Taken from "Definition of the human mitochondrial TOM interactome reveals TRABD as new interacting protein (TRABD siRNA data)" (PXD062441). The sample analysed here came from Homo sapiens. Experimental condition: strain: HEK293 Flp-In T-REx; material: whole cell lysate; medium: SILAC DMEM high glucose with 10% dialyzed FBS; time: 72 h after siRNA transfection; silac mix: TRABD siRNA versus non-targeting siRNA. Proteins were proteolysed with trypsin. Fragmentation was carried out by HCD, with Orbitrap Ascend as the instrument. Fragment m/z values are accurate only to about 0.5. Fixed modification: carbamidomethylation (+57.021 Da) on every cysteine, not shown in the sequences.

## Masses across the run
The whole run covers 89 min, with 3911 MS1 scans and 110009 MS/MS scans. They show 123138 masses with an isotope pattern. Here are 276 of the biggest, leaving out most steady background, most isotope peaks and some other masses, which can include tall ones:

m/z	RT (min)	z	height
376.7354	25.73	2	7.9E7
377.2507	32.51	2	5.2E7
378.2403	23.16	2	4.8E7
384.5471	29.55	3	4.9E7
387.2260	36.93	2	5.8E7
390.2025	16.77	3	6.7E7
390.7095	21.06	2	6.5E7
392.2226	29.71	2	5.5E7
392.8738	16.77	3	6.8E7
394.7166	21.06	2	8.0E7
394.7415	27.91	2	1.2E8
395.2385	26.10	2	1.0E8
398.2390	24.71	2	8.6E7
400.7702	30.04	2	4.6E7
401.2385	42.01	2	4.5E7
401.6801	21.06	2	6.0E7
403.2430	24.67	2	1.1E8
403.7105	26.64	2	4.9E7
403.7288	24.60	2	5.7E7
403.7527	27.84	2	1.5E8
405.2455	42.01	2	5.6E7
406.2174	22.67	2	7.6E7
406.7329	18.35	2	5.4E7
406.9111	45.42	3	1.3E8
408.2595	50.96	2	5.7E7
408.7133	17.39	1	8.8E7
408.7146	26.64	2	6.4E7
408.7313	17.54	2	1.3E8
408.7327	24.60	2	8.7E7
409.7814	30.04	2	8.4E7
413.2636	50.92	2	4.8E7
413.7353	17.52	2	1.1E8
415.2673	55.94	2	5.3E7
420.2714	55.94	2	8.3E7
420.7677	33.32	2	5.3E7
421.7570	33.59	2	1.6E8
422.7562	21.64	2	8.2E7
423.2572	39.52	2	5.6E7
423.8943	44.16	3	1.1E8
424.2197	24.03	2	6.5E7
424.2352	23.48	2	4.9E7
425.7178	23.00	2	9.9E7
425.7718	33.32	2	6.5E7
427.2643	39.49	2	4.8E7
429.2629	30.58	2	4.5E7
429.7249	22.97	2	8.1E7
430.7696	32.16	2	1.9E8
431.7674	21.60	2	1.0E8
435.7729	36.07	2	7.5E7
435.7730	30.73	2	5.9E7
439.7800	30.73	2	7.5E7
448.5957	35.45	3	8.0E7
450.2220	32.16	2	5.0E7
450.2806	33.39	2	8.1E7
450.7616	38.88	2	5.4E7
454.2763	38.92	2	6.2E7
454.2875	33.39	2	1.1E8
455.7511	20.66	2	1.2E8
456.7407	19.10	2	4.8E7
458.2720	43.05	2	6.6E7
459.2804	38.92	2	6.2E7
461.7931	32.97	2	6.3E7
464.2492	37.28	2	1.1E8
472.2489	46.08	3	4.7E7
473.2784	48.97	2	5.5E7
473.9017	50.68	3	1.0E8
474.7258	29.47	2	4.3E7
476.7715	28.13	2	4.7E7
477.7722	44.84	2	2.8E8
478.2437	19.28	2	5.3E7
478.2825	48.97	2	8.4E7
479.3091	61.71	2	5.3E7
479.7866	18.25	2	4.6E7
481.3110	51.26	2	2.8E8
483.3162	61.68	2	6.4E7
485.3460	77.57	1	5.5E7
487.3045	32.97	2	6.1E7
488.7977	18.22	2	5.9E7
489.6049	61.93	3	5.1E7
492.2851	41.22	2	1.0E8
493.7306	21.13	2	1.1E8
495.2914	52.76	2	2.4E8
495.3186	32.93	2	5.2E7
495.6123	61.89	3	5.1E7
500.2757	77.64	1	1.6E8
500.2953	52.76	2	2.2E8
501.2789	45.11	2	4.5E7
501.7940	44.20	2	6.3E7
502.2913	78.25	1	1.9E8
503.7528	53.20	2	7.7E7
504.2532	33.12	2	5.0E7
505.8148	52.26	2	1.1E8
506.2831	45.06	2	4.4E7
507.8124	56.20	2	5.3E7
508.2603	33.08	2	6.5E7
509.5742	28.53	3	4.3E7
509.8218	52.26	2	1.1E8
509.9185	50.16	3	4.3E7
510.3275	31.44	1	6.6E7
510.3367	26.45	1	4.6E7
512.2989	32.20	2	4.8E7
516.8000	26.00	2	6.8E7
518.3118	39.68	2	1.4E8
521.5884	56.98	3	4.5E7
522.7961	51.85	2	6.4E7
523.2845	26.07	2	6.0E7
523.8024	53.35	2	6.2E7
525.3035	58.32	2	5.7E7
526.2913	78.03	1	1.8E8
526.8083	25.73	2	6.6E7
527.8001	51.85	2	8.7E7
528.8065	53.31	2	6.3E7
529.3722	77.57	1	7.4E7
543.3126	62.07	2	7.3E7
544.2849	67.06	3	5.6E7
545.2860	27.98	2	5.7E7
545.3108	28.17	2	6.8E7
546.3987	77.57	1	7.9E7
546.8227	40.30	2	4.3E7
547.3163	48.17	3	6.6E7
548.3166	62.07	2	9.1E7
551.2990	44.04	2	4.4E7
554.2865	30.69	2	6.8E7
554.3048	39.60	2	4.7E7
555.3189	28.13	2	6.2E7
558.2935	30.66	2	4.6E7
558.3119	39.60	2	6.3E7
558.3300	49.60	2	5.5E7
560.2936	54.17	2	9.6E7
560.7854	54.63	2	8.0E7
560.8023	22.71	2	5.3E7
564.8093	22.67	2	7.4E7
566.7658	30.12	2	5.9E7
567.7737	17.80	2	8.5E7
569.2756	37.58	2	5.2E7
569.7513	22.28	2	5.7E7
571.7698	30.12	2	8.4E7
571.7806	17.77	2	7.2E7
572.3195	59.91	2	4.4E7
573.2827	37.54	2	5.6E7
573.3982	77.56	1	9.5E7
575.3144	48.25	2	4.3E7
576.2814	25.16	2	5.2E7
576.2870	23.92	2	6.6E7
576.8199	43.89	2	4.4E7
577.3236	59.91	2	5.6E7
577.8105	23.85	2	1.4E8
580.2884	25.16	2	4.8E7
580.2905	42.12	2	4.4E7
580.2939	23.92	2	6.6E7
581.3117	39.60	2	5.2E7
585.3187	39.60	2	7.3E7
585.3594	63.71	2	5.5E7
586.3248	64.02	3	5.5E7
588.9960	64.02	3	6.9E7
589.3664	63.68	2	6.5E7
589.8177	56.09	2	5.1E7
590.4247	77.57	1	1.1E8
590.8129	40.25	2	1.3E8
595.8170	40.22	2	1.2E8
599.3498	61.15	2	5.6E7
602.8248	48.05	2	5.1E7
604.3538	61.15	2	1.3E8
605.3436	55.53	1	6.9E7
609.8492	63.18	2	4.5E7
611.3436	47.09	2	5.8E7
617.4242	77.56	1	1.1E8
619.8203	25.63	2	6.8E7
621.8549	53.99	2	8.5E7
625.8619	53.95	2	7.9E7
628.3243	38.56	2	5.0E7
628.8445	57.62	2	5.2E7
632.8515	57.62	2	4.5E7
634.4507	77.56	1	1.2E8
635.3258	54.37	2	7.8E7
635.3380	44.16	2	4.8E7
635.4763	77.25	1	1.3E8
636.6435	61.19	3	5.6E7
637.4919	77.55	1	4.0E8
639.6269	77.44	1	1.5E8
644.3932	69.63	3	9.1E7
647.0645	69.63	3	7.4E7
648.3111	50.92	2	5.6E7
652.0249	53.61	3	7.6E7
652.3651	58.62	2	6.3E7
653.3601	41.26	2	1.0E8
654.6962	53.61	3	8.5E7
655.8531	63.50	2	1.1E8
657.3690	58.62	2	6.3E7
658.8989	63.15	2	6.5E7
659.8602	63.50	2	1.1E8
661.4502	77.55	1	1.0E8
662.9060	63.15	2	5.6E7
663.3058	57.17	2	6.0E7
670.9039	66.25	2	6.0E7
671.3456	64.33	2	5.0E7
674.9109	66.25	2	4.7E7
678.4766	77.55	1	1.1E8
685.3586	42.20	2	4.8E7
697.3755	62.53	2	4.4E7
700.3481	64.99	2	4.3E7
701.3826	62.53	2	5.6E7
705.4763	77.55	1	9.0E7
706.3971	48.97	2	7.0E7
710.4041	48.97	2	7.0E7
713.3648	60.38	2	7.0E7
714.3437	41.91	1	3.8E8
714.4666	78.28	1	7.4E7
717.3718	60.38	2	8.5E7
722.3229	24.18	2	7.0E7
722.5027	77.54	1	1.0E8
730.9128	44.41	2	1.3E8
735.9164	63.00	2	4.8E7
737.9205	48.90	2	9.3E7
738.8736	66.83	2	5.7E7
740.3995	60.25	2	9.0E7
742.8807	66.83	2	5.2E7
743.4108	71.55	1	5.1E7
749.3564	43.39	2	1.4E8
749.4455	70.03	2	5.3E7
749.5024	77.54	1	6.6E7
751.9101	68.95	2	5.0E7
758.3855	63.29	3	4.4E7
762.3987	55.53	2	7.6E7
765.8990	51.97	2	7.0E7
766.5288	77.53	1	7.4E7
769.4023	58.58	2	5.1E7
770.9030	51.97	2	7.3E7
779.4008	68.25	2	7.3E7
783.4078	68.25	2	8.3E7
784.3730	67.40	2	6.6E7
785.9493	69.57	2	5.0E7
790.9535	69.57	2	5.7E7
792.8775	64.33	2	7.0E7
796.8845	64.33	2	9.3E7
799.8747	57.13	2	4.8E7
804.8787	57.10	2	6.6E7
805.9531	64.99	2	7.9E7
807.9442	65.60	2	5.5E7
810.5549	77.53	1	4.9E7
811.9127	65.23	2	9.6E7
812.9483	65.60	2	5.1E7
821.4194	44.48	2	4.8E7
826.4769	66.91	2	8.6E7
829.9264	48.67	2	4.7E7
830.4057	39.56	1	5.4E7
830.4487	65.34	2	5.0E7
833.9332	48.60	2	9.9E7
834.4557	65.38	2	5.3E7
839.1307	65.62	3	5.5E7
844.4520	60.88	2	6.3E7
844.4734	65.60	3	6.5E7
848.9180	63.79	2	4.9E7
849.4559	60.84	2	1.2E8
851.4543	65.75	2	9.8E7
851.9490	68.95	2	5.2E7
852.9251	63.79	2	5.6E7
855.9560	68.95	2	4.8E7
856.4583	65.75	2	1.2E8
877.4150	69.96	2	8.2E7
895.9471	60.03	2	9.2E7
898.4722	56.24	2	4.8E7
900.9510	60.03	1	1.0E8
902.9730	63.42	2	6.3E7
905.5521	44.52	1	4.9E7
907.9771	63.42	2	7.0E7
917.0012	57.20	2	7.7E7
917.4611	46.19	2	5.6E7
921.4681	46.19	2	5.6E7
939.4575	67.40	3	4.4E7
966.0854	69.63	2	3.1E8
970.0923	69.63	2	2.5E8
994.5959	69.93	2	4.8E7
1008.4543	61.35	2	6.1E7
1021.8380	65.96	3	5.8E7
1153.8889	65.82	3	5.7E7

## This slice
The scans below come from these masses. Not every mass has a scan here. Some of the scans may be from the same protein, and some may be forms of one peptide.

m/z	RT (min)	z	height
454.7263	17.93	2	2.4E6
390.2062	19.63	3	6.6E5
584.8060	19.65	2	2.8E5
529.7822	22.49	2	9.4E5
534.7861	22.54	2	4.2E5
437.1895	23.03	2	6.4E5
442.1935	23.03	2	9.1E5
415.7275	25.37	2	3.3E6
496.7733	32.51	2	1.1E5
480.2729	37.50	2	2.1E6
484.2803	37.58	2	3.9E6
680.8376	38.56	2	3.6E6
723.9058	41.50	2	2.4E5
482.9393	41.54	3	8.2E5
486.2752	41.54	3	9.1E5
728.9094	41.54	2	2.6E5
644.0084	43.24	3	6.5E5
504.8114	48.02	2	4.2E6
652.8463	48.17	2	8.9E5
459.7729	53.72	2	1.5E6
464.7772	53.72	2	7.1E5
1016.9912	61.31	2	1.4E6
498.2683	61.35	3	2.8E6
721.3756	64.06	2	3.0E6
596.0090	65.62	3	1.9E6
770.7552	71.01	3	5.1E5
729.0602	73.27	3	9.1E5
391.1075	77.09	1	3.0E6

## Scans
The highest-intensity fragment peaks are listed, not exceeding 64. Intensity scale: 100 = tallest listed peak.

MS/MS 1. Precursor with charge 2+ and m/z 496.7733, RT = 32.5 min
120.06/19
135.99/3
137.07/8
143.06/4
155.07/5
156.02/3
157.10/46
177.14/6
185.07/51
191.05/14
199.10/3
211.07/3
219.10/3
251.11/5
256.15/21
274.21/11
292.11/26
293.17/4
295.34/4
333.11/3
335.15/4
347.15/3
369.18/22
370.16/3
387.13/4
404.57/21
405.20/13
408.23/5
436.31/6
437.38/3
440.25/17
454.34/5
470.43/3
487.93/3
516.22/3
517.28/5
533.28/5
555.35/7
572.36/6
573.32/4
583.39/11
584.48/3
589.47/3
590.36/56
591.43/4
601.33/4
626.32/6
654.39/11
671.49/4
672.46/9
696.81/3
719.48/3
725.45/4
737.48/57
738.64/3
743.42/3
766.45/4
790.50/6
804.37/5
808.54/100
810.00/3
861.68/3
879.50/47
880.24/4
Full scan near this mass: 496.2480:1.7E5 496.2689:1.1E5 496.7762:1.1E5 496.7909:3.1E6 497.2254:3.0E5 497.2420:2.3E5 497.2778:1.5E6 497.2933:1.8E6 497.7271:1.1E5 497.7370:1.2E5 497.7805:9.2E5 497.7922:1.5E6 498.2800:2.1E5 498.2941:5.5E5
Assignment: SPAK[Label:13C(6)15N(2)]M[Oxidation]TPTK[Label:13C(6)15N(2)]
P(correct): 99%
From: Treslin (TICRR, Q7Z2Z1)
What each peak is:
- y1, 155.07
- a2, 157.10
- b2, 185.07
- b3 or y2, 256.15
- y5-18^2, 292.11
- y6^2 or b7^2, 369.18
- y7^2, 405.20
- y4-18, 436.31
- y4, 454.34
- y5-18, 583.39
- y5-18 M+1, 584.48
- y5, 601.33
- y6, 737.48
- y6 M+1, 738.64
- y7-18, 790.50
- y7, 808.54

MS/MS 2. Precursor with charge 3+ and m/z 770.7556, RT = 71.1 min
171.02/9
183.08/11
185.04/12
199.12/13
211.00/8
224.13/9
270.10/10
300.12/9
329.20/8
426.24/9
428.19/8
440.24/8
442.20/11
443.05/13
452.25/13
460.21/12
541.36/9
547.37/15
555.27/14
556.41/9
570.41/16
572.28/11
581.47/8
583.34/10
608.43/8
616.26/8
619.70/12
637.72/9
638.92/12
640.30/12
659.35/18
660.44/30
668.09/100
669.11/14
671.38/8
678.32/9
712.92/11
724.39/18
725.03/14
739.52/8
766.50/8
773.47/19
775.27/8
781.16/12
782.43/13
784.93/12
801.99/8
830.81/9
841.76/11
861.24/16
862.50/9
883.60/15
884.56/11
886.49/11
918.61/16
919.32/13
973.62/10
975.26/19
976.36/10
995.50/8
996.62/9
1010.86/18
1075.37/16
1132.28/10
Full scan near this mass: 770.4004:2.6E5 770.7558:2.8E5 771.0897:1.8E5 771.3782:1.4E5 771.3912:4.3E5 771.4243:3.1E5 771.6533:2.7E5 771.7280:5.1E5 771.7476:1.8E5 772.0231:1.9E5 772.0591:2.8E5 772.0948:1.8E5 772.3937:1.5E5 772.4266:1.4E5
Assignment: LVVGGLLSPEEDQSLLLSQFR[Label:13C(6)15N(4)]
P(correct): 90%
From: Nucleolar complex protein 4 homolog (NOC4L, Q9BVI4)
What each peak is:
- y1, 185.04
- b5, 426.24
- y3, 460.21
- y4, 547.37
- y5, 660.44
- b14^2, 712.92
- b8, 739.52
- y6, 773.47
- y7 or y15^2, 886.49
- y8, 973.62

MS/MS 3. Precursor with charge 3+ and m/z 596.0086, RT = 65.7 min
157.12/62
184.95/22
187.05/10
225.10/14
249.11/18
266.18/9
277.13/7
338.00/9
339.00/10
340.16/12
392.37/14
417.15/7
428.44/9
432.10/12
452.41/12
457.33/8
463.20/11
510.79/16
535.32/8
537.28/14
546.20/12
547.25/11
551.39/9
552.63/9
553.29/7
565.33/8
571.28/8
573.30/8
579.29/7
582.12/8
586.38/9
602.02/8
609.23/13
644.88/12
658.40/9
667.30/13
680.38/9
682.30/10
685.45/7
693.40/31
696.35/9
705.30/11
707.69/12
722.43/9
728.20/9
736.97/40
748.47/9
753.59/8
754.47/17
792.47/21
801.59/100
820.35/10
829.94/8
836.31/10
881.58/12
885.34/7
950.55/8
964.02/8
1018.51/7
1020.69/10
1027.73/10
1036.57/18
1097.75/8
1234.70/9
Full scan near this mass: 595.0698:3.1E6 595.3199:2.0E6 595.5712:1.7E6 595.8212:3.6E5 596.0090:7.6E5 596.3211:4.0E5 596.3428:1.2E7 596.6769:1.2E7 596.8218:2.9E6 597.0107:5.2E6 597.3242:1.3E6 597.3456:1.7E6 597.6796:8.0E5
Assignment: IMPAGLVAGLSLMMILR
P(correct): 90%
From: Transmembrane protein 14A (TMEM14A, Q9Y6G1)
What each peak is:
- y1-18, 157.12
- b6-18, 565.33
- b7, 682.30
- b14^2, 693.40
- b8, 753.59
- b9-18, 792.47

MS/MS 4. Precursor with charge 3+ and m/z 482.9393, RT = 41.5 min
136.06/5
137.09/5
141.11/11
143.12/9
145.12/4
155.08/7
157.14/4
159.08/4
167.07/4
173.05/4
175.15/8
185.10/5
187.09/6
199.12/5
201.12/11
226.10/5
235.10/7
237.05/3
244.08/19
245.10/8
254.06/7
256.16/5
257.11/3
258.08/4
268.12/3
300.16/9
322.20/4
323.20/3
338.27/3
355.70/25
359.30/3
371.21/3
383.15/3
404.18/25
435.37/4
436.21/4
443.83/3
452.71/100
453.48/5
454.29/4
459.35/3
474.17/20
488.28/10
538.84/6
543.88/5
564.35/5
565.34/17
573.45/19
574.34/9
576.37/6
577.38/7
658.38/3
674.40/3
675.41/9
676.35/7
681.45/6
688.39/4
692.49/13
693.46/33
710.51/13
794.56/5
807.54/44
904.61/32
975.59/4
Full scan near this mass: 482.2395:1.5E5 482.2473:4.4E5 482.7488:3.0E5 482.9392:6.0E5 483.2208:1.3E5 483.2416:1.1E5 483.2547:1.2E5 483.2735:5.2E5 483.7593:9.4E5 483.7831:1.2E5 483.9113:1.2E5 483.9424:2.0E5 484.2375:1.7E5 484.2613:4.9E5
Assignment: ADLATAPPHVTVVR
P(correct): 99%
From: Leucine-rich repeat-containing protein 47 (LRRC47, Q8N1G4)
What each peak is:
- y1-18, 157.14
- a2, 159.08
- y1, 175.15
- b2, 187.09
- b3, 300.16
- y6^2, 355.70
- b4, 371.21
- y7^2, 404.18
- y8^2, 452.71
- y4, 474.17
- y9^2, 488.28
- y10^2, 538.84
- y11-18^2, 565.34
- y5, 573.45
- y6-18, 692.49
- y6-17, 693.46
- y6, 710.51
- y7, 807.54
- y8, 904.61
- y9, 975.59

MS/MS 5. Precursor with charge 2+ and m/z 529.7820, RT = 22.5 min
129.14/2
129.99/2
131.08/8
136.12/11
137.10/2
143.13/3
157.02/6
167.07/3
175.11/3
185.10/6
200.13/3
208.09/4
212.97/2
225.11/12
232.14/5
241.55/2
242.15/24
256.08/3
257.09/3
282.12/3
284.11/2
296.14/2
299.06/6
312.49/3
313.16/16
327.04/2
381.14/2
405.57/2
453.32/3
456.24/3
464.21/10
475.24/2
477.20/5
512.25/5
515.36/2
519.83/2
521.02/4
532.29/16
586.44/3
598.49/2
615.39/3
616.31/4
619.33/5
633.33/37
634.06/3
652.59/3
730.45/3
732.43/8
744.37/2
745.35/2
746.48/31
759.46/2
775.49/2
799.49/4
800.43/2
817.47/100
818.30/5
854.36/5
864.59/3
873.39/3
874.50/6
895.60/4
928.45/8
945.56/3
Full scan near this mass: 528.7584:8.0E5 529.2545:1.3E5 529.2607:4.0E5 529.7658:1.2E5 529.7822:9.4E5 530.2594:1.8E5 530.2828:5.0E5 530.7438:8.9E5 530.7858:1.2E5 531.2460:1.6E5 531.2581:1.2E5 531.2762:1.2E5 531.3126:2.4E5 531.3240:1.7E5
Assignment: LQALTGNEGR
P(correct): 99%
From: Anamorsin (CIAPIN1, Q6FI81)
What each peak is:
- y1, 175.11
- b2-17, 225.11
- y2, 232.14
- b2, 242.15
- b3-17, 296.14
- b3, 313.16
- y9-18^2, 464.21
- y4, 475.24
- y5, 532.29
- y6-18, 615.39
- y6-17, 616.31
- y6, 633.33
- y7, 746.48
- y8, 817.47
- y8 M+1, 818.30
- y9-17, 928.45
- y9, 945.56

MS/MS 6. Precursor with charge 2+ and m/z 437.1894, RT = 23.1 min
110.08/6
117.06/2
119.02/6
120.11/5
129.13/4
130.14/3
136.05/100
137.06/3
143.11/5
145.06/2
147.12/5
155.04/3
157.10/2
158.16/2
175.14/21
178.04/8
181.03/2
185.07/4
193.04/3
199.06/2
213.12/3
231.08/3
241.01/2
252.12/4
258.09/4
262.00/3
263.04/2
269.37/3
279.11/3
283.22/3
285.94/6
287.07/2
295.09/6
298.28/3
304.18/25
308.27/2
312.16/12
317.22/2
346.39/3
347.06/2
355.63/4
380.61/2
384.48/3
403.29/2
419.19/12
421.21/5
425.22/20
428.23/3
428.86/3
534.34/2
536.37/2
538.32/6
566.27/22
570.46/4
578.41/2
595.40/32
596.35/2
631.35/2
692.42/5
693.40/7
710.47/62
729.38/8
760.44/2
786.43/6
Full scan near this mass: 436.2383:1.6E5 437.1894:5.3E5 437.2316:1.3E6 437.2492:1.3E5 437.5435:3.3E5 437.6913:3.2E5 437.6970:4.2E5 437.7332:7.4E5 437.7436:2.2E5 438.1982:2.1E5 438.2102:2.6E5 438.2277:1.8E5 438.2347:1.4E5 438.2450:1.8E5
Assignment: SGYFDER
P(correct): 99%
From: Creatine kinase U-type, mitochondrial (CKMT1A, P12532)
What each peak is:
- a2, 117.06
- immonium Y, 136.05
- b2, 145.06
- y1-18, 157.10
- y1, 175.14
- y2, 304.18
- b3, 308.27
- y3, 419.19
- y4, 566.27
- y5, 729.38
- y6, 786.43

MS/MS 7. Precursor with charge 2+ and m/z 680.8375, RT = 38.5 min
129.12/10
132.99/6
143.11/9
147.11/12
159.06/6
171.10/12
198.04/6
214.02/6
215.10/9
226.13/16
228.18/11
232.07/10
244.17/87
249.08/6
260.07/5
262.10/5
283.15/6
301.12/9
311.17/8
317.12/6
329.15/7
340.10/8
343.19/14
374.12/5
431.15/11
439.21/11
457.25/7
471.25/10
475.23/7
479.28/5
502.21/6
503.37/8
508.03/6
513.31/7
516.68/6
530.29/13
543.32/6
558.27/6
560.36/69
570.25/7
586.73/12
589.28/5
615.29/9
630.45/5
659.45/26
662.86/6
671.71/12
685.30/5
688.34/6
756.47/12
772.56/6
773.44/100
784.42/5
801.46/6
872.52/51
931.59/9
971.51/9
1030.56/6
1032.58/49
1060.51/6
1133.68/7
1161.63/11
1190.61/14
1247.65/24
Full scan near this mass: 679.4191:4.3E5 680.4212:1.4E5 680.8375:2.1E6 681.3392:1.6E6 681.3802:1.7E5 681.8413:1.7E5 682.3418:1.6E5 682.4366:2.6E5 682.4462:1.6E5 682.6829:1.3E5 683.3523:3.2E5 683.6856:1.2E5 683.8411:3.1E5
Assignment: LGGTCVNVGCVPK
P(correct): 99%
From: Glutathione reductase, mitochondrial (GSR, P00390)
What each peak is:
- y1-18, 129.12
- a2, 143.11
- y1, 147.11
- b2, 171.10
- y2-18, 226.13
- b3, 228.18
- y2, 244.17
- b4-18, 311.17
- b4, 329.15
- y3, 343.19
- b5-18, 471.25
- y4, 503.37
- y5-17, 543.32
- y10-18^2, 558.27
- y5, 560.36
- b6-18, 570.25
- y12-18^2, 615.29
- y6, 659.45
- precursor-18^2, 671.71
- b7-17, 685.30
- y7-17, 756.47
- y7, 773.44
- b8-17, 784.42
- b8, 801.46
- y8, 872.52
- y9, 1032.58
- y10, 1133.68
- y11, 1190.61
- y12, 1247.65

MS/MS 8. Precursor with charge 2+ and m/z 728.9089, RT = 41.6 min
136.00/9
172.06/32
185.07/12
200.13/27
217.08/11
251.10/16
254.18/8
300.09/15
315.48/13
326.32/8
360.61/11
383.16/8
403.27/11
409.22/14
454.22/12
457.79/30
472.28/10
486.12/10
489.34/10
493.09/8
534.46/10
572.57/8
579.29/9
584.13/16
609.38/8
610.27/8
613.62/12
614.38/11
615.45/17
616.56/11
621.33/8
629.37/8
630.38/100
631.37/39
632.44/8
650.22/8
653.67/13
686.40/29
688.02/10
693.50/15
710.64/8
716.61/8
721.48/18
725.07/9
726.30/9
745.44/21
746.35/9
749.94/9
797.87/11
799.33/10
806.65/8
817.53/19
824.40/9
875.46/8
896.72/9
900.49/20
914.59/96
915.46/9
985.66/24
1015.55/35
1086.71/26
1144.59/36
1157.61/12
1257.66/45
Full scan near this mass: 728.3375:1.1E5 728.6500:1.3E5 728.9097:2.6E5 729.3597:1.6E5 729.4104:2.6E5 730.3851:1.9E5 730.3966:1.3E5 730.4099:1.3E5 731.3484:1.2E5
Relative to scan 4, the neutral mass is about 10.01 Da heavier. Shared peaks include scan 4's b3. Shifted by that mass, divided by the ion's charge: that scan's y1 to 185.07, y7 to 817.53, y7^2 to 409.22, y8 to 914.59, y8^2 to 457.79.
Assignment: ADLATAPPHVTVVR[Label:13C(6)15N(4)]
P(correct): 99%
From: Leucine-rich repeat-containing protein 47 (LRRC47, Q8N1G4)
What each peak is:
- y1, 185.07
- b3, 300.09
- y3, 383.16
- y7^2, 409.22
- b5-18, 454.22
- y8^2, 457.79
- b5, 472.28
- y11^2, 579.29
- y13^2, 693.50
- y7, 817.53
- y8, 914.59
- y8 M+1, 915.46
- y9, 985.66
- y10, 1086.71
- y11, 1157.61

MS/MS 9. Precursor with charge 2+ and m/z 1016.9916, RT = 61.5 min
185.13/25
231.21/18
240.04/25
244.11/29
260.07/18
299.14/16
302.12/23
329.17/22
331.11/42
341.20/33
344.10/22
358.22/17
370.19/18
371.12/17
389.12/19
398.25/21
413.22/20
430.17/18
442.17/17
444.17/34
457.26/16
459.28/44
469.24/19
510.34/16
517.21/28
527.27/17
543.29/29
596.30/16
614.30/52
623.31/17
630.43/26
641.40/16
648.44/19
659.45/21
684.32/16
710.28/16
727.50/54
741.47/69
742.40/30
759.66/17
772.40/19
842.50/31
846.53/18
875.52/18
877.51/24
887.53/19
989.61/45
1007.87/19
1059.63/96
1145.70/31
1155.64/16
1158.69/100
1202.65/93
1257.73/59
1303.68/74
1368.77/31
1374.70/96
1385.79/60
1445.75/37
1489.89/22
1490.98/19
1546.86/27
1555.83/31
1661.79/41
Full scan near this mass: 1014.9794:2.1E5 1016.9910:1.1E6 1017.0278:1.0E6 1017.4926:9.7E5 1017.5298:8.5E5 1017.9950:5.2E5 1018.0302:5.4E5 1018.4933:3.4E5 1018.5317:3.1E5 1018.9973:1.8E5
Assignment: GTGGVDTAATGGVFDISNLDR[Label:13C(6)15N(4)]
P(correct): 99%
From: Creatine kinase U-type, mitochondrial (CKMT1A, P12532)
What each peak is:
- y1, 185.13
- y3, 413.22
- a6, 459.28
- b6-18, 469.24
- y4-17, 510.34
- y4, 527.27
- y5-18, 596.30
- y5, 614.30
- b8-18, 641.40
- b8, 659.45
- y6, 727.50
- y7, 842.50
- y8, 989.61
- precursor-18^2, 1007.87
- y10, 1145.70
- y11, 1202.65
- y12, 1303.68
- y13, 1374.70
- y14, 1445.75
- y15, 1546.86
- y16, 1661.79

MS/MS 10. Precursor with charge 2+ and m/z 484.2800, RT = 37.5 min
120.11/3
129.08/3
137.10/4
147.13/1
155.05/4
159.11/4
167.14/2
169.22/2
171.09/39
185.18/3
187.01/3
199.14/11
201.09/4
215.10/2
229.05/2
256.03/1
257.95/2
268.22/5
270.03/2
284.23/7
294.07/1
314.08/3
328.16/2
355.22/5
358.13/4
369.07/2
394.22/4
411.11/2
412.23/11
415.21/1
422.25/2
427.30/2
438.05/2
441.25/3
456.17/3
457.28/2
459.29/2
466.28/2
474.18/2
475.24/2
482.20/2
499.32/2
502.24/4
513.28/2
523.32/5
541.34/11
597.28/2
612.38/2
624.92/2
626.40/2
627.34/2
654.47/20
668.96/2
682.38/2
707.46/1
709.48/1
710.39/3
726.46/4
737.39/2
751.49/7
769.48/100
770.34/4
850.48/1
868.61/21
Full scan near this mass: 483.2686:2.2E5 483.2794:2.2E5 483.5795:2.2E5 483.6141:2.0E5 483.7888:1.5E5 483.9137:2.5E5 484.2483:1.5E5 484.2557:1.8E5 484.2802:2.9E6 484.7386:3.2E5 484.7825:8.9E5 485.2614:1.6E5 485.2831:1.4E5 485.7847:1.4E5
Assignment: VVDLEGSLK[Label:13C(6)15N(2)]
P(correct): 99%
From: Leucine-rich repeat-containing protein 47 (LRRC47, Q8N1G4)
What each peak is:
- y1-18, 137.10
- y1, 155.05
- a2, 171.09
- b2, 199.14
- y2, 268.22
- y3, 355.22
- y4-18, 394.22
- y4, 412.23
- b4, 427.30
- precursor-18^2, 475.24
- y5-18, 523.32
- y5, 541.34
- y6, 654.47
- b7-18, 682.38
- y7-18, 751.49
- y7, 769.48
- y7 M+1, 770.34
- y8, 868.61

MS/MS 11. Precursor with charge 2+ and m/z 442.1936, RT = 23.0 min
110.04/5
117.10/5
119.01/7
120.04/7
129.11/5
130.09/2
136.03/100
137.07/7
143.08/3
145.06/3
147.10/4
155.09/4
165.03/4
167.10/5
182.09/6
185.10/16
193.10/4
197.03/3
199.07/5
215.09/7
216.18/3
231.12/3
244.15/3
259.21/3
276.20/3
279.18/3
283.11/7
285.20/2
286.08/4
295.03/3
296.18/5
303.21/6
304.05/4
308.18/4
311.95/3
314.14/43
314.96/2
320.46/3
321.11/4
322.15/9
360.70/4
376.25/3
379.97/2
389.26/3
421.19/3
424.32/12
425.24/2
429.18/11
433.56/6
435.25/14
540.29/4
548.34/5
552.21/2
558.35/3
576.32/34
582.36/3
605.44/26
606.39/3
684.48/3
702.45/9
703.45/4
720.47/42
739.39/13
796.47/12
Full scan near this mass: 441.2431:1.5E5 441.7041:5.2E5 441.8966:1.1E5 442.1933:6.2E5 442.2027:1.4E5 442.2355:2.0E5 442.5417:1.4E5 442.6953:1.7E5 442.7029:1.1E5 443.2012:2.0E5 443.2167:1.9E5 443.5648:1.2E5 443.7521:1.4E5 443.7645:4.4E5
Relative to scan 6, the neutral mass is about 10.01 Da heavier. The peaks in common include scan 6's b2 and b3. Shifted by that mass: scan 6's y1 to 185.10, y2 to 314.14, y3 to 429.18, y4 to 576.32, y5 to 739.39.
Assignment: SGYFDER[Label:13C(6)15N(4)]
P(correct): 99%
From: Creatine kinase U-type, mitochondrial (CKMT1A, P12532)
What each peak is:
- a2, 117.10
- immonium F, 120.04
- immonium Y, 136.03
- b2, 145.06
- y1-18, 167.10
- y1, 185.10
- y2-18, 296.18
- b3, 308.18
- y2, 314.14
- y3, 429.18
- b5-18, 552.21
- y4-18, 558.35
- y4, 576.32
- y5, 739.39
- y6, 796.47

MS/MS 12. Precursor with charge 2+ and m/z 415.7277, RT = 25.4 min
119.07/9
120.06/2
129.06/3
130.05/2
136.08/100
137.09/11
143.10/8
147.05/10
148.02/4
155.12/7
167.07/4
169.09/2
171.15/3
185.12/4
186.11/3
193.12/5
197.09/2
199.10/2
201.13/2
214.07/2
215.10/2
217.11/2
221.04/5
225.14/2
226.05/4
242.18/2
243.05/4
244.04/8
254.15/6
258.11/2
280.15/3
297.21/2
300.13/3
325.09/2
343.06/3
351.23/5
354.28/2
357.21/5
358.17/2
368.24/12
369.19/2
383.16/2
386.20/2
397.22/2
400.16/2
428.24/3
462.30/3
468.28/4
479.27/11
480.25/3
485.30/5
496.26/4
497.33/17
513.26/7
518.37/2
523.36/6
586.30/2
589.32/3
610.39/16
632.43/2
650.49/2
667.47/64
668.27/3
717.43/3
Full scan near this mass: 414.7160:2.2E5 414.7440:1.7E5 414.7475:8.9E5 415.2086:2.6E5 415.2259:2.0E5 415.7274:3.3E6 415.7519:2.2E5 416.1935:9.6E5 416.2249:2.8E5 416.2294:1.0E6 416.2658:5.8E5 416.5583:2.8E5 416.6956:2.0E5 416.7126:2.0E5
Assignment: YGIENVK[Label:13C(6)15N(2)]
P(correct): 99%
From: Glutathione reductase, mitochondrial (GSR, P00390)
What each peak is:
- y1, 155.12
- a2, 193.12
- b2, 221.04
- y2, 254.15
- y3-17, 351.23
- y3, 368.24
- y3 M+1, 369.19
- y4-18, 479.27
- y4, 497.33
- y5, 610.39
- y6, 667.47
- y6 M+1, 668.27

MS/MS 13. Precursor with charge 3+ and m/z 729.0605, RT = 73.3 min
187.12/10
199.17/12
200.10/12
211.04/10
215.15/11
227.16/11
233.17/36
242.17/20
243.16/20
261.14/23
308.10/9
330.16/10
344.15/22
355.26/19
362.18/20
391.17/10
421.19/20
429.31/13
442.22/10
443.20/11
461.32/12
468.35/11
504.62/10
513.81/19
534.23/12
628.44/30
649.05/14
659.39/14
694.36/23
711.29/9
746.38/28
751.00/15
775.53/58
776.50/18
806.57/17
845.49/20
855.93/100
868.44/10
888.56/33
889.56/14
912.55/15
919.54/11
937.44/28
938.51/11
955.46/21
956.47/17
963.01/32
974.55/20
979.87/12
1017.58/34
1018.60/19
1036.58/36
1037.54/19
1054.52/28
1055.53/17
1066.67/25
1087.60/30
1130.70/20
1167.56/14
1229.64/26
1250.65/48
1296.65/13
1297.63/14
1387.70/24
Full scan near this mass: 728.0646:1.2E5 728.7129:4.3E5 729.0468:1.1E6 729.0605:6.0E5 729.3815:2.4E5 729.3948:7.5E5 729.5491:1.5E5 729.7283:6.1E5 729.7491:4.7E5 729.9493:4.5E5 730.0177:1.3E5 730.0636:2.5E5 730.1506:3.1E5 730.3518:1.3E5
Assignment: LFTLPLLHYLEVSGCGSLR[Label:13C(6)15N(4)]
P(correct): 99%
From: Leucine-rich repeat-containing protein 47 (LRRC47, Q8N1G4)
What each peak is:
- a2, 233.17
- b2, 261.14
- y6^2, 330.16
- b3-18, 344.15
- b3, 362.18
- y4, 442.22
- b8^2, 468.35
- y6, 659.39
- y12^2, 694.36
- y7, 746.38
- y13^2, 751.00
- y8, 845.49
- y15^2, 855.93
- y16^2, 912.55
- y17^2, 963.01
- y9, 974.55
- y18^2, 1036.58
- y10, 1087.60
- y11, 1250.65
- y12, 1387.70

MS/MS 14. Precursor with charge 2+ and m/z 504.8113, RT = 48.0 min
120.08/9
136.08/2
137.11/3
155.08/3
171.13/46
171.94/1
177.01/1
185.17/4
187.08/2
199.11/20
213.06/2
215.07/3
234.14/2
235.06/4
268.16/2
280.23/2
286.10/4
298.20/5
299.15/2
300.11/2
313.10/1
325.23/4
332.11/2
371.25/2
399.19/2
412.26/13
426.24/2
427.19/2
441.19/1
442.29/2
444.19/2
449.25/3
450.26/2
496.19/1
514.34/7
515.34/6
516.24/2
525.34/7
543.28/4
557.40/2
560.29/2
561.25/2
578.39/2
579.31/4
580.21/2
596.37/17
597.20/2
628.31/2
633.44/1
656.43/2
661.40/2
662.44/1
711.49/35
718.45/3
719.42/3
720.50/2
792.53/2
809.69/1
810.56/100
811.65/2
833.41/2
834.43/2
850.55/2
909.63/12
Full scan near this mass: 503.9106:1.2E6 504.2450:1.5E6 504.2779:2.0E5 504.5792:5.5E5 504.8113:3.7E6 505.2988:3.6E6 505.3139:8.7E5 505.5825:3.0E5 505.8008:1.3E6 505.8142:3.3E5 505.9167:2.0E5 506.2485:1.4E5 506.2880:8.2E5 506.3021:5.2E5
Assignment: VVVDALSGLK[Label:13C(6)15N(2)]
P(correct): 99%
From: Creatine kinase U-type, mitochondrial (CKMT1A, P12532)
What each peak is:
- y1-18, 137.11
- y1, 155.08
- a2, 171.13
- b2, 199.11
- b3, 298.20
- y3, 325.23
- y4, 412.26
- y5, 525.34
- y6-18, 578.39
- y6, 596.37
- y6 M+1, 597.20
- y7, 711.49
- y8-18, 792.53
- y8, 810.56
- y8 M+1, 811.65
- y9, 909.63

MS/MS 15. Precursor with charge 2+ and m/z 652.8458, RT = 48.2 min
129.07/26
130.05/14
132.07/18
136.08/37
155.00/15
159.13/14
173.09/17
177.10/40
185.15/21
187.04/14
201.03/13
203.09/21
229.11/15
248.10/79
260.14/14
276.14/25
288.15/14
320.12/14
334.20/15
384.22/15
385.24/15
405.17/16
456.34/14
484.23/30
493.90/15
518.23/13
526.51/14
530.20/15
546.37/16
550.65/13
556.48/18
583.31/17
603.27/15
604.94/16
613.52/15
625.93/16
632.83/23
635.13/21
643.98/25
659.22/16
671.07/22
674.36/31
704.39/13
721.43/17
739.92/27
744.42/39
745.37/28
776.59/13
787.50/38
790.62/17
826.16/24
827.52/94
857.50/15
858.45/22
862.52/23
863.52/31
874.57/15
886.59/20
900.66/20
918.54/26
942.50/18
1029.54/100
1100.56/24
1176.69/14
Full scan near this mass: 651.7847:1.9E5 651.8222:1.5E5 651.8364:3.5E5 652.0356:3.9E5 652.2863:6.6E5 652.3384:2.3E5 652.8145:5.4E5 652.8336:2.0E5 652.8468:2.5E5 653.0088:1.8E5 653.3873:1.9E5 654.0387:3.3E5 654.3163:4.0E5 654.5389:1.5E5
Assignment: FQELLASPAYR[Label:13C(6)15N(4)]
P(correct): 99%
From: Ribosome biogenesis protein SLX9 homolog (SLX9, Q9NSI2)
What each peak is:
- immonium Y, 136.08
- y1, 185.15
- a2, 248.10
- b2, 276.14
- b3, 405.17
- b4, 518.23
- y5, 603.27
- precursor-18^2, 643.98
- y6, 674.36
- y7, 787.50
- a8, 858.45
- b8, 886.59
- y8, 900.66
- y9, 1029.54

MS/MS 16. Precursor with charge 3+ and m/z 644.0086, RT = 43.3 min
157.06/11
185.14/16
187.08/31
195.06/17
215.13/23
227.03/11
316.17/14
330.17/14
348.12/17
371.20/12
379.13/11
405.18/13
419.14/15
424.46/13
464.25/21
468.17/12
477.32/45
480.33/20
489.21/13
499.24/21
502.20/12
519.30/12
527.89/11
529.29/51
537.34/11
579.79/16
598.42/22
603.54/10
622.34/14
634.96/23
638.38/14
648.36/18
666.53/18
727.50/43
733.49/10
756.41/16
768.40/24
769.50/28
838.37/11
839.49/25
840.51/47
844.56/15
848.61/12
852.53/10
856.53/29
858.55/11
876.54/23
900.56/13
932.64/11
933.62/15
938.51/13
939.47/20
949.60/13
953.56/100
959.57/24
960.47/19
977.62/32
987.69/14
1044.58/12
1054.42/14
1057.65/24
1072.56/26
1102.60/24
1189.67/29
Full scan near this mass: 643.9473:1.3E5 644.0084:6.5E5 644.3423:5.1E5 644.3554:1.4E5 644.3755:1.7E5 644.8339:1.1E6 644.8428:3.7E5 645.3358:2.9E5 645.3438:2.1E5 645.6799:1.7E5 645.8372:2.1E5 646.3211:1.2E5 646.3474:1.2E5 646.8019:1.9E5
Assignment: ELQR[Label:13C(6)15N(4)]EPLTPEEVQSVR[Label:13C(6)15N(4)]
P(correct): 99%
From: Anamorsin (CIAPIN1, Q6FI81)
What each peak is:
- y1, 185.14
- a2, 215.13
- b3 or y3, 371.20
- y8^2, 477.32
- b8-18^2, 480.33
- y4, 499.24
- y9^2, 527.89
- b9-18^2 or b9-17^2, 529.29
- b4, 537.34
- y5, 598.42
- b5-18, 648.36
- y6, 727.50
- y7-17, 839.49
- y14^2, 844.56
- y7, 856.53
- b7-18, 858.55
- b7, 876.54
- y8, 953.56
- b8-18, 959.57
- b8, 977.62

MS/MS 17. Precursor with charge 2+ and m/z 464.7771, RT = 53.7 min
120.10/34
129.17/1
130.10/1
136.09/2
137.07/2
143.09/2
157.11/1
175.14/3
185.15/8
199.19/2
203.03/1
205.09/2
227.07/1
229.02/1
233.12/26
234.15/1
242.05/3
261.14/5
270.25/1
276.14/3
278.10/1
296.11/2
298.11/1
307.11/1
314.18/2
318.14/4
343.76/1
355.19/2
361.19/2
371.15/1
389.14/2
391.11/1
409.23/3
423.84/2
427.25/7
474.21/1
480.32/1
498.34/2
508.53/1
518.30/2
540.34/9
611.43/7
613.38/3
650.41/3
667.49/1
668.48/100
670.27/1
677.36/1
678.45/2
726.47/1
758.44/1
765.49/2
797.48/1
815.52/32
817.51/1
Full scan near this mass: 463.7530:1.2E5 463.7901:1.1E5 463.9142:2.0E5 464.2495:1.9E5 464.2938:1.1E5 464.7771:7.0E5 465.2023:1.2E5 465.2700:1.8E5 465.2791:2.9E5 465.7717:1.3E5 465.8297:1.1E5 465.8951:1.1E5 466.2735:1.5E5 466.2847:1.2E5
Assignment: LFGALLER[Label:13C(6)15N(4)]
P(correct): 99%
From: Nucleolar complex protein 4 homolog (NOC4L, Q9BVI4)
What each peak is:
- immonium F, 120.10
- y1, 185.15
- a2, 233.12
- b2, 261.14
- y2-18, 296.11
- b3, 318.14
- a4, 361.19
- y3-18, 409.23
- y3, 427.25
- y4, 540.34
- y5, 611.43
- y6-18, 650.41
- y6, 668.48
- y7, 815.52

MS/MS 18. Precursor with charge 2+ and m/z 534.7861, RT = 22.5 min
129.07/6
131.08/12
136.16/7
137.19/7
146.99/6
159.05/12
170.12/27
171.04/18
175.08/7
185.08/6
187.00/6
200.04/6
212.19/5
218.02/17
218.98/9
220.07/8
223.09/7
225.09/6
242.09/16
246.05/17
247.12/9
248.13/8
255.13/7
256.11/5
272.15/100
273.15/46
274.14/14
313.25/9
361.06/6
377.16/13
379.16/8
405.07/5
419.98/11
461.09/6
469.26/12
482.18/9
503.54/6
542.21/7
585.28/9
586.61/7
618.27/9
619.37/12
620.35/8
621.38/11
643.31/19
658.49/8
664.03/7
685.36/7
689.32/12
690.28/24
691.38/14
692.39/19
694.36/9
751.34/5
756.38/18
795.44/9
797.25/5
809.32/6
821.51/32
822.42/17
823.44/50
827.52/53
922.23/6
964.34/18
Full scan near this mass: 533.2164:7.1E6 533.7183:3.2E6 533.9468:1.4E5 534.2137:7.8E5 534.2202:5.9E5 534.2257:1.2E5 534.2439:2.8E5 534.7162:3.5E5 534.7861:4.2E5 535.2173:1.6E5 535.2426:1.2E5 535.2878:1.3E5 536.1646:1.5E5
Against scan 5, the neutral mass is about 10.01 Da heavier. The peaks in common include scan 5's b3. Shifted by that mass: that scan's y1 to 185.08, y5 to 542.21, y6 to 643.31, y7 to 756.38, y8 to 827.52.
Assignment: LQALTGNEGR[Label:13C(6)15N(4)]
P(correct): 85%
From: Anamorsin (CIAPIN1, Q6FI81)
What each peak is:
- y1, 185.08
- y2 or b2, 242.09
- b3, 313.25
- y5, 542.21
- y6, 643.31
- y7, 756.38
- y8, 827.52

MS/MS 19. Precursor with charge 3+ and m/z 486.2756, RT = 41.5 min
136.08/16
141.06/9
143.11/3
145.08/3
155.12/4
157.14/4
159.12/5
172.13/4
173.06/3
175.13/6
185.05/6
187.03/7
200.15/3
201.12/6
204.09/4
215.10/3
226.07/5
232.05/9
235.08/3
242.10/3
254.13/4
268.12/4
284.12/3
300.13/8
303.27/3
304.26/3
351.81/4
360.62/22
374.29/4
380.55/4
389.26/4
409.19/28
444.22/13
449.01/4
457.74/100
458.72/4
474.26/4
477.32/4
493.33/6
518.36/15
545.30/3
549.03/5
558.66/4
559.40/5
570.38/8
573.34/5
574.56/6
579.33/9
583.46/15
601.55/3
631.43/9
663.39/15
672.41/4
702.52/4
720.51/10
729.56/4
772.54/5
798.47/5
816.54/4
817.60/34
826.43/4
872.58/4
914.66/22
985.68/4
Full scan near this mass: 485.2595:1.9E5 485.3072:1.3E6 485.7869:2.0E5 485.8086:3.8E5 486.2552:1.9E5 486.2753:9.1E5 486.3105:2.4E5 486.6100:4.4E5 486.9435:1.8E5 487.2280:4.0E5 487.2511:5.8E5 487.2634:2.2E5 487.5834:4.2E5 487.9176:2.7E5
Same neutral mass as scan 8, in a different charge state and at about the same time. Recurring here: scan 8's b3, y1, y7, y7^2, y8, y8^2, y9 and y11^2.
Assignment: ADLATAPPHVTVVR[Label:13C(6)15N(4)]
P(correct): 99%
From: Leucine-rich repeat-containing protein 47 (LRRC47, Q8N1G4)
What each peak is:
- a2, 159.12
- y1, 185.05
- b2, 187.03
- y2, 284.12
- b3, 300.13
- y7^2, 409.19
- a5, 444.22
- y8^2, 457.74
- y9^2, 493.33
- y11^2, 579.33
- y5, 583.46
- y6-18, 702.52
- y6, 720.51
- y7, 817.60
- y8, 914.66
- y9, 985.68

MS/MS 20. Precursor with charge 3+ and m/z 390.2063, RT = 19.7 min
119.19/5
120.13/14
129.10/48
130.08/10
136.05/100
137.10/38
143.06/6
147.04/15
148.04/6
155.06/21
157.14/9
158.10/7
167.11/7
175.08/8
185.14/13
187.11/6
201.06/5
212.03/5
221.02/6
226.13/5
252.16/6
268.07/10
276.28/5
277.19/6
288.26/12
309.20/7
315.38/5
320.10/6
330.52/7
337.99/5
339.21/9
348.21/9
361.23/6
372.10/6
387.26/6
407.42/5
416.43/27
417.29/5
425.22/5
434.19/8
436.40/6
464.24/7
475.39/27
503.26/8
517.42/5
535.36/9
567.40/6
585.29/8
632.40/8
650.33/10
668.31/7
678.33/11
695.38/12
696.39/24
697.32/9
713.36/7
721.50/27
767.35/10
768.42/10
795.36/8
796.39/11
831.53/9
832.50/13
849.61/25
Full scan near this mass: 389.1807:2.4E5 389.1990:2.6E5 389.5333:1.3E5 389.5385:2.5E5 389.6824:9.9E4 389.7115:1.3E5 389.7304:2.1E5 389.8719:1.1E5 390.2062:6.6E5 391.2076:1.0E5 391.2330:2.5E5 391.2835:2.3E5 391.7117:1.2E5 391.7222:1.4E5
Assignment: YGVQADR[Label:13C(6)15N(4)]VDK[Label:13C(6)15N(2)]
P(correct): 99%
From: Src substrate cortactin (CTTN, Q14247)
What each peak is:
- immonium Y, 136.05
- y1, 155.06
- y3^2, 185.14
- b2, 221.02
- y2-18, 252.16
- b3, 320.10
- y6^2, 361.23
- y7-18^2, 416.43
- y7^2, 425.22
- y9^2, 503.26
- y4-18, 517.42
- y4, 535.36
- y5, 650.33
- y6, 721.50
- y7-17, 832.50
- y7, 849.61

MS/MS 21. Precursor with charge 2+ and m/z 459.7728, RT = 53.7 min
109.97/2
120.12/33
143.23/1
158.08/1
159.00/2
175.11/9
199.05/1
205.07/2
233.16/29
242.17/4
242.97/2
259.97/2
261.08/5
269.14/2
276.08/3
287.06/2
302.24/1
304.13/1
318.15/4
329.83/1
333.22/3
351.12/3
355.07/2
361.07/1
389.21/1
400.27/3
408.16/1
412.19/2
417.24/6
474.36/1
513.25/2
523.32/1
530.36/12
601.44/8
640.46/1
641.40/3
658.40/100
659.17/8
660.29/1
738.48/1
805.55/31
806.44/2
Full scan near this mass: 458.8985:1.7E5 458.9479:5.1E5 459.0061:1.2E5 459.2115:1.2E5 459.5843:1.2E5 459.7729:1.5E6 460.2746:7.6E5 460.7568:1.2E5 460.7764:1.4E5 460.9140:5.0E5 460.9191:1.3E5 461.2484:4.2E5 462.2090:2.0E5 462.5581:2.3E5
Relative to scan 17, this peptide measures about 10.01 Da lighter. Recurring here: that scan's b2 and b3. Shifted by that mass: that scan's y1 to 175.11, y3 to 417.24, y4 to 530.36, y5 to 601.44, y6 to 658.40.
Assignment: LFGALLER
P(correct): 99%
From: Nucleolar complex protein 4 homolog (NOC4L, Q9BVI4)
What each peak is:
- immonium F, 120.12
- y1, 175.11
- a2, 233.16
- b2, 261.08
- y2-17, 287.06
- b3, 318.15
- y3-17, 400.27
- y3, 417.24
- y4, 530.36
- y5, 601.44
- y6-17, 641.40
- y6, 658.40
- y7, 805.55
- y7 M+1, 806.44

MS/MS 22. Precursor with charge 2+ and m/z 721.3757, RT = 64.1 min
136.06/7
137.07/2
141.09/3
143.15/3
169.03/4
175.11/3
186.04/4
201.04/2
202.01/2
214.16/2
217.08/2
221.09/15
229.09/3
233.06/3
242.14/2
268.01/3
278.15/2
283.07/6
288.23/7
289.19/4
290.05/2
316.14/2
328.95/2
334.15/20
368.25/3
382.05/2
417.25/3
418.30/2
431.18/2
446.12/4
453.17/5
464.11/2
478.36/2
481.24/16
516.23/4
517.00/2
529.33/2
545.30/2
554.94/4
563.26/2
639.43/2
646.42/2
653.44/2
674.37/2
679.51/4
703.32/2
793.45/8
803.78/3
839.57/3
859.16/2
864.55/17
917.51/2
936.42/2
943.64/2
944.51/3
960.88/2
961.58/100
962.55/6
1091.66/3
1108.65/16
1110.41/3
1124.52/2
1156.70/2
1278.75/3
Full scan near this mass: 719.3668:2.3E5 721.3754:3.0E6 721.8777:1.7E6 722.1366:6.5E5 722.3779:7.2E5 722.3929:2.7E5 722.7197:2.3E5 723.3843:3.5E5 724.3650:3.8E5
Assignment: YGLFPANYVELR
P(correct): 99%
From: Src substrate cortactin (CTTN, Q14247)
What each peak is:
- y1, 175.11
- b2, 221.09
- y2, 288.23
- b3-18, 316.14
- b3, 334.15
- y3, 417.25
- b4, 481.24
- y4, 516.23
- y9^2, 554.94
- y5, 679.51
- y6, 793.45
- y7, 864.55
- y8-17, 944.51
- y8, 961.58
- y8 M+1, 962.55
- y9-17, 1091.66
- y9, 1108.65
- y11, 1278.75

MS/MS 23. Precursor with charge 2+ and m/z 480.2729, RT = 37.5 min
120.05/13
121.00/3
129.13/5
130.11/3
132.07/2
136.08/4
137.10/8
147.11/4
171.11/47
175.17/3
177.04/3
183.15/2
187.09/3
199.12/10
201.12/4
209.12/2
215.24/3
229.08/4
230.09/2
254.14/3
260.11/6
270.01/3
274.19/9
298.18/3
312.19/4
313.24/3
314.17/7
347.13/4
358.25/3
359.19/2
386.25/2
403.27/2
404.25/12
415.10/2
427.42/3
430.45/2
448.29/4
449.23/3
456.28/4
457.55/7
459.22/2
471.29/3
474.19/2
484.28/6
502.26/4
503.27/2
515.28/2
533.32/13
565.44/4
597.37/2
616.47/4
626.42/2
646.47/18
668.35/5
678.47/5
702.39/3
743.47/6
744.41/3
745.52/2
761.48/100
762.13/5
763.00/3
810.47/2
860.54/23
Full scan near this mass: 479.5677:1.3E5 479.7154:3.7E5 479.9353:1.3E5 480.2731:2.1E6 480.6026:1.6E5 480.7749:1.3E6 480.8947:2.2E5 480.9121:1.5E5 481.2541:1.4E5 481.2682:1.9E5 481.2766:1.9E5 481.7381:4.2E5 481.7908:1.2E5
Compared with scan 10, the neutral mass is about 8.01 Da lighter. Shared peaks include that scan's b2 and b4. Shifted by that mass: scan 10's y1 to 147.11, y2 to 260.11, y3 to 347.13, y4 to 404.25, y5 to 533.32.
Assignment: VVDLEGSLK
P(correct): 99%
From: Leucine-rich repeat-containing protein 47 (LRRC47, Q8N1G4)
What each peak is:
- y1-18, 129.13
- y1, 147.11
- a2, 171.11
- b2, 199.12
- y2, 260.11
- b3, 314.17
- y3, 347.13
- y4-18, 386.25
- y4, 404.25
- b4, 427.42
- y5-18, 515.28
- y5, 533.32
- y6, 646.47
- y7-18, 743.47
- y7, 761.48
- y8, 860.54

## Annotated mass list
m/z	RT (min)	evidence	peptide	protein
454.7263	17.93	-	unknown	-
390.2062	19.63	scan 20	YGVQADR[Label:13C(6)15N(4)]VDK[Label:13C(6)15N(2)]	CTTN
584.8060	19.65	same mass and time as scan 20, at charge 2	YGVQADR[Label:13C(6)15N(4)]VDK[Label:13C(6)15N(2)]	CTTN
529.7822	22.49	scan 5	LQALTGNEGR	CIAPIN1
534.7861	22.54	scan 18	LQALTGNEGR[Label:13C(6)15N(4)]	CIAPIN1
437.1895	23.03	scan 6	SGYFDER	CKMT1A
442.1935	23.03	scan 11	SGYFDER[Label:13C(6)15N(4)]	CKMT1A
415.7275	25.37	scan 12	YGIENVK[Label:13C(6)15N(2)]	GSR
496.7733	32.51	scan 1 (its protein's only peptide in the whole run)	SPAK[Label:13C(6)15N(2)]M[Oxidation]TPTK[Label:13C(6)15N(2)]	TICRR (rests on one peptide)
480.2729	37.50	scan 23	VVDLEGSLK	LRRC47
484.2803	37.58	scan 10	VVDLEGSLK[Label:13C(6)15N(2)]	LRRC47
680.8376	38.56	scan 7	LGGTCVNVGCVPK	GSR
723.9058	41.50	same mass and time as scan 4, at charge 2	ADLATAPPHVTVVR	LRRC47
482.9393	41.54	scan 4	ADLATAPPHVTVVR	LRRC47
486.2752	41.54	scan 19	ADLATAPPHVTVVR[Label:13C(6)15N(4)]	LRRC47
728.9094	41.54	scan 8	ADLATAPPHVTVVR[Label:13C(6)15N(4)]	LRRC47
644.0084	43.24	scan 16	ELQR[Label:13C(6)15N(4)]EPLTPEEVQSVR[Label:13C(6)15N(4)]	CIAPIN1
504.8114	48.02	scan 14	VVVDALSGLK[Label:13C(6)15N(2)]	CKMT1A
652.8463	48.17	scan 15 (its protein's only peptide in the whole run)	FQELLASPAYR[Label:13C(6)15N(4)]	SLX9 (rests on one peptide)
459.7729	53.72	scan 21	LFGALLER	NOC4L
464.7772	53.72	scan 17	LFGALLER[Label:13C(6)15N(4)]	NOC4L
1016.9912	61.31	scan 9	GTGGVDTAATGGVFDISNLDR[Label:13C(6)15N(4)]	CKMT1A
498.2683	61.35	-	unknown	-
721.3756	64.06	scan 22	YGLFPANYVELR	CTTN
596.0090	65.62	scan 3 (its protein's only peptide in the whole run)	IMPAGLVAGLSLMMILR	TMEM14A (rests on one peptide)
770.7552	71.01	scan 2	LVVGGLLSPEEDQSLLLSQFR[Label:13C(6)15N(4)]	NOC4L
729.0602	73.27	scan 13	LFTLPLLHYLEVSGCGSLR[Label:13C(6)15N(4)]	LRRC47
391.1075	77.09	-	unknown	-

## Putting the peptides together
- Scans 2, 17 and 21: 2 peptides of Nucleolar complex protein 4 homolog (NOC4L, Q9BVI4). These scans cover residues 56-63 and 152-172 of its 516 residues.
- Scans 4, 8, 10, 13, 19 and 23: 3 peptides of Leucine-rich repeat-containing protein 47 (LRRC47, Q8N1G4). These scans cover residues 46-64, 555-563 and 570-583 of its 583 residues.
- Scans 5, 16 and 18: 2 peptides of Anamorsin (CIAPIN1, Q6FI81). These scans cover residues 32-41 and 129-144 of its 312 residues.
- Scans 6, 9, 11 and 14: 3 peptides of Creatine kinase U-type, mitochondrial (CKMT1A, P12532). These scans cover residues 151-157, 190-199 and 354-374 of its 417 residues.
- Scans 7 and 12: 2 peptides of Glutathione reductase, mitochondrial (GSR, P00390). These scans cover residues 98-110 and 435-441 of its 522 residues.
- Scans 20 and 22: 2 peptides of Src substrate cortactin (CTTN, Q14247). These scans cover residues 162-171 and 538-549 of its 550 residues.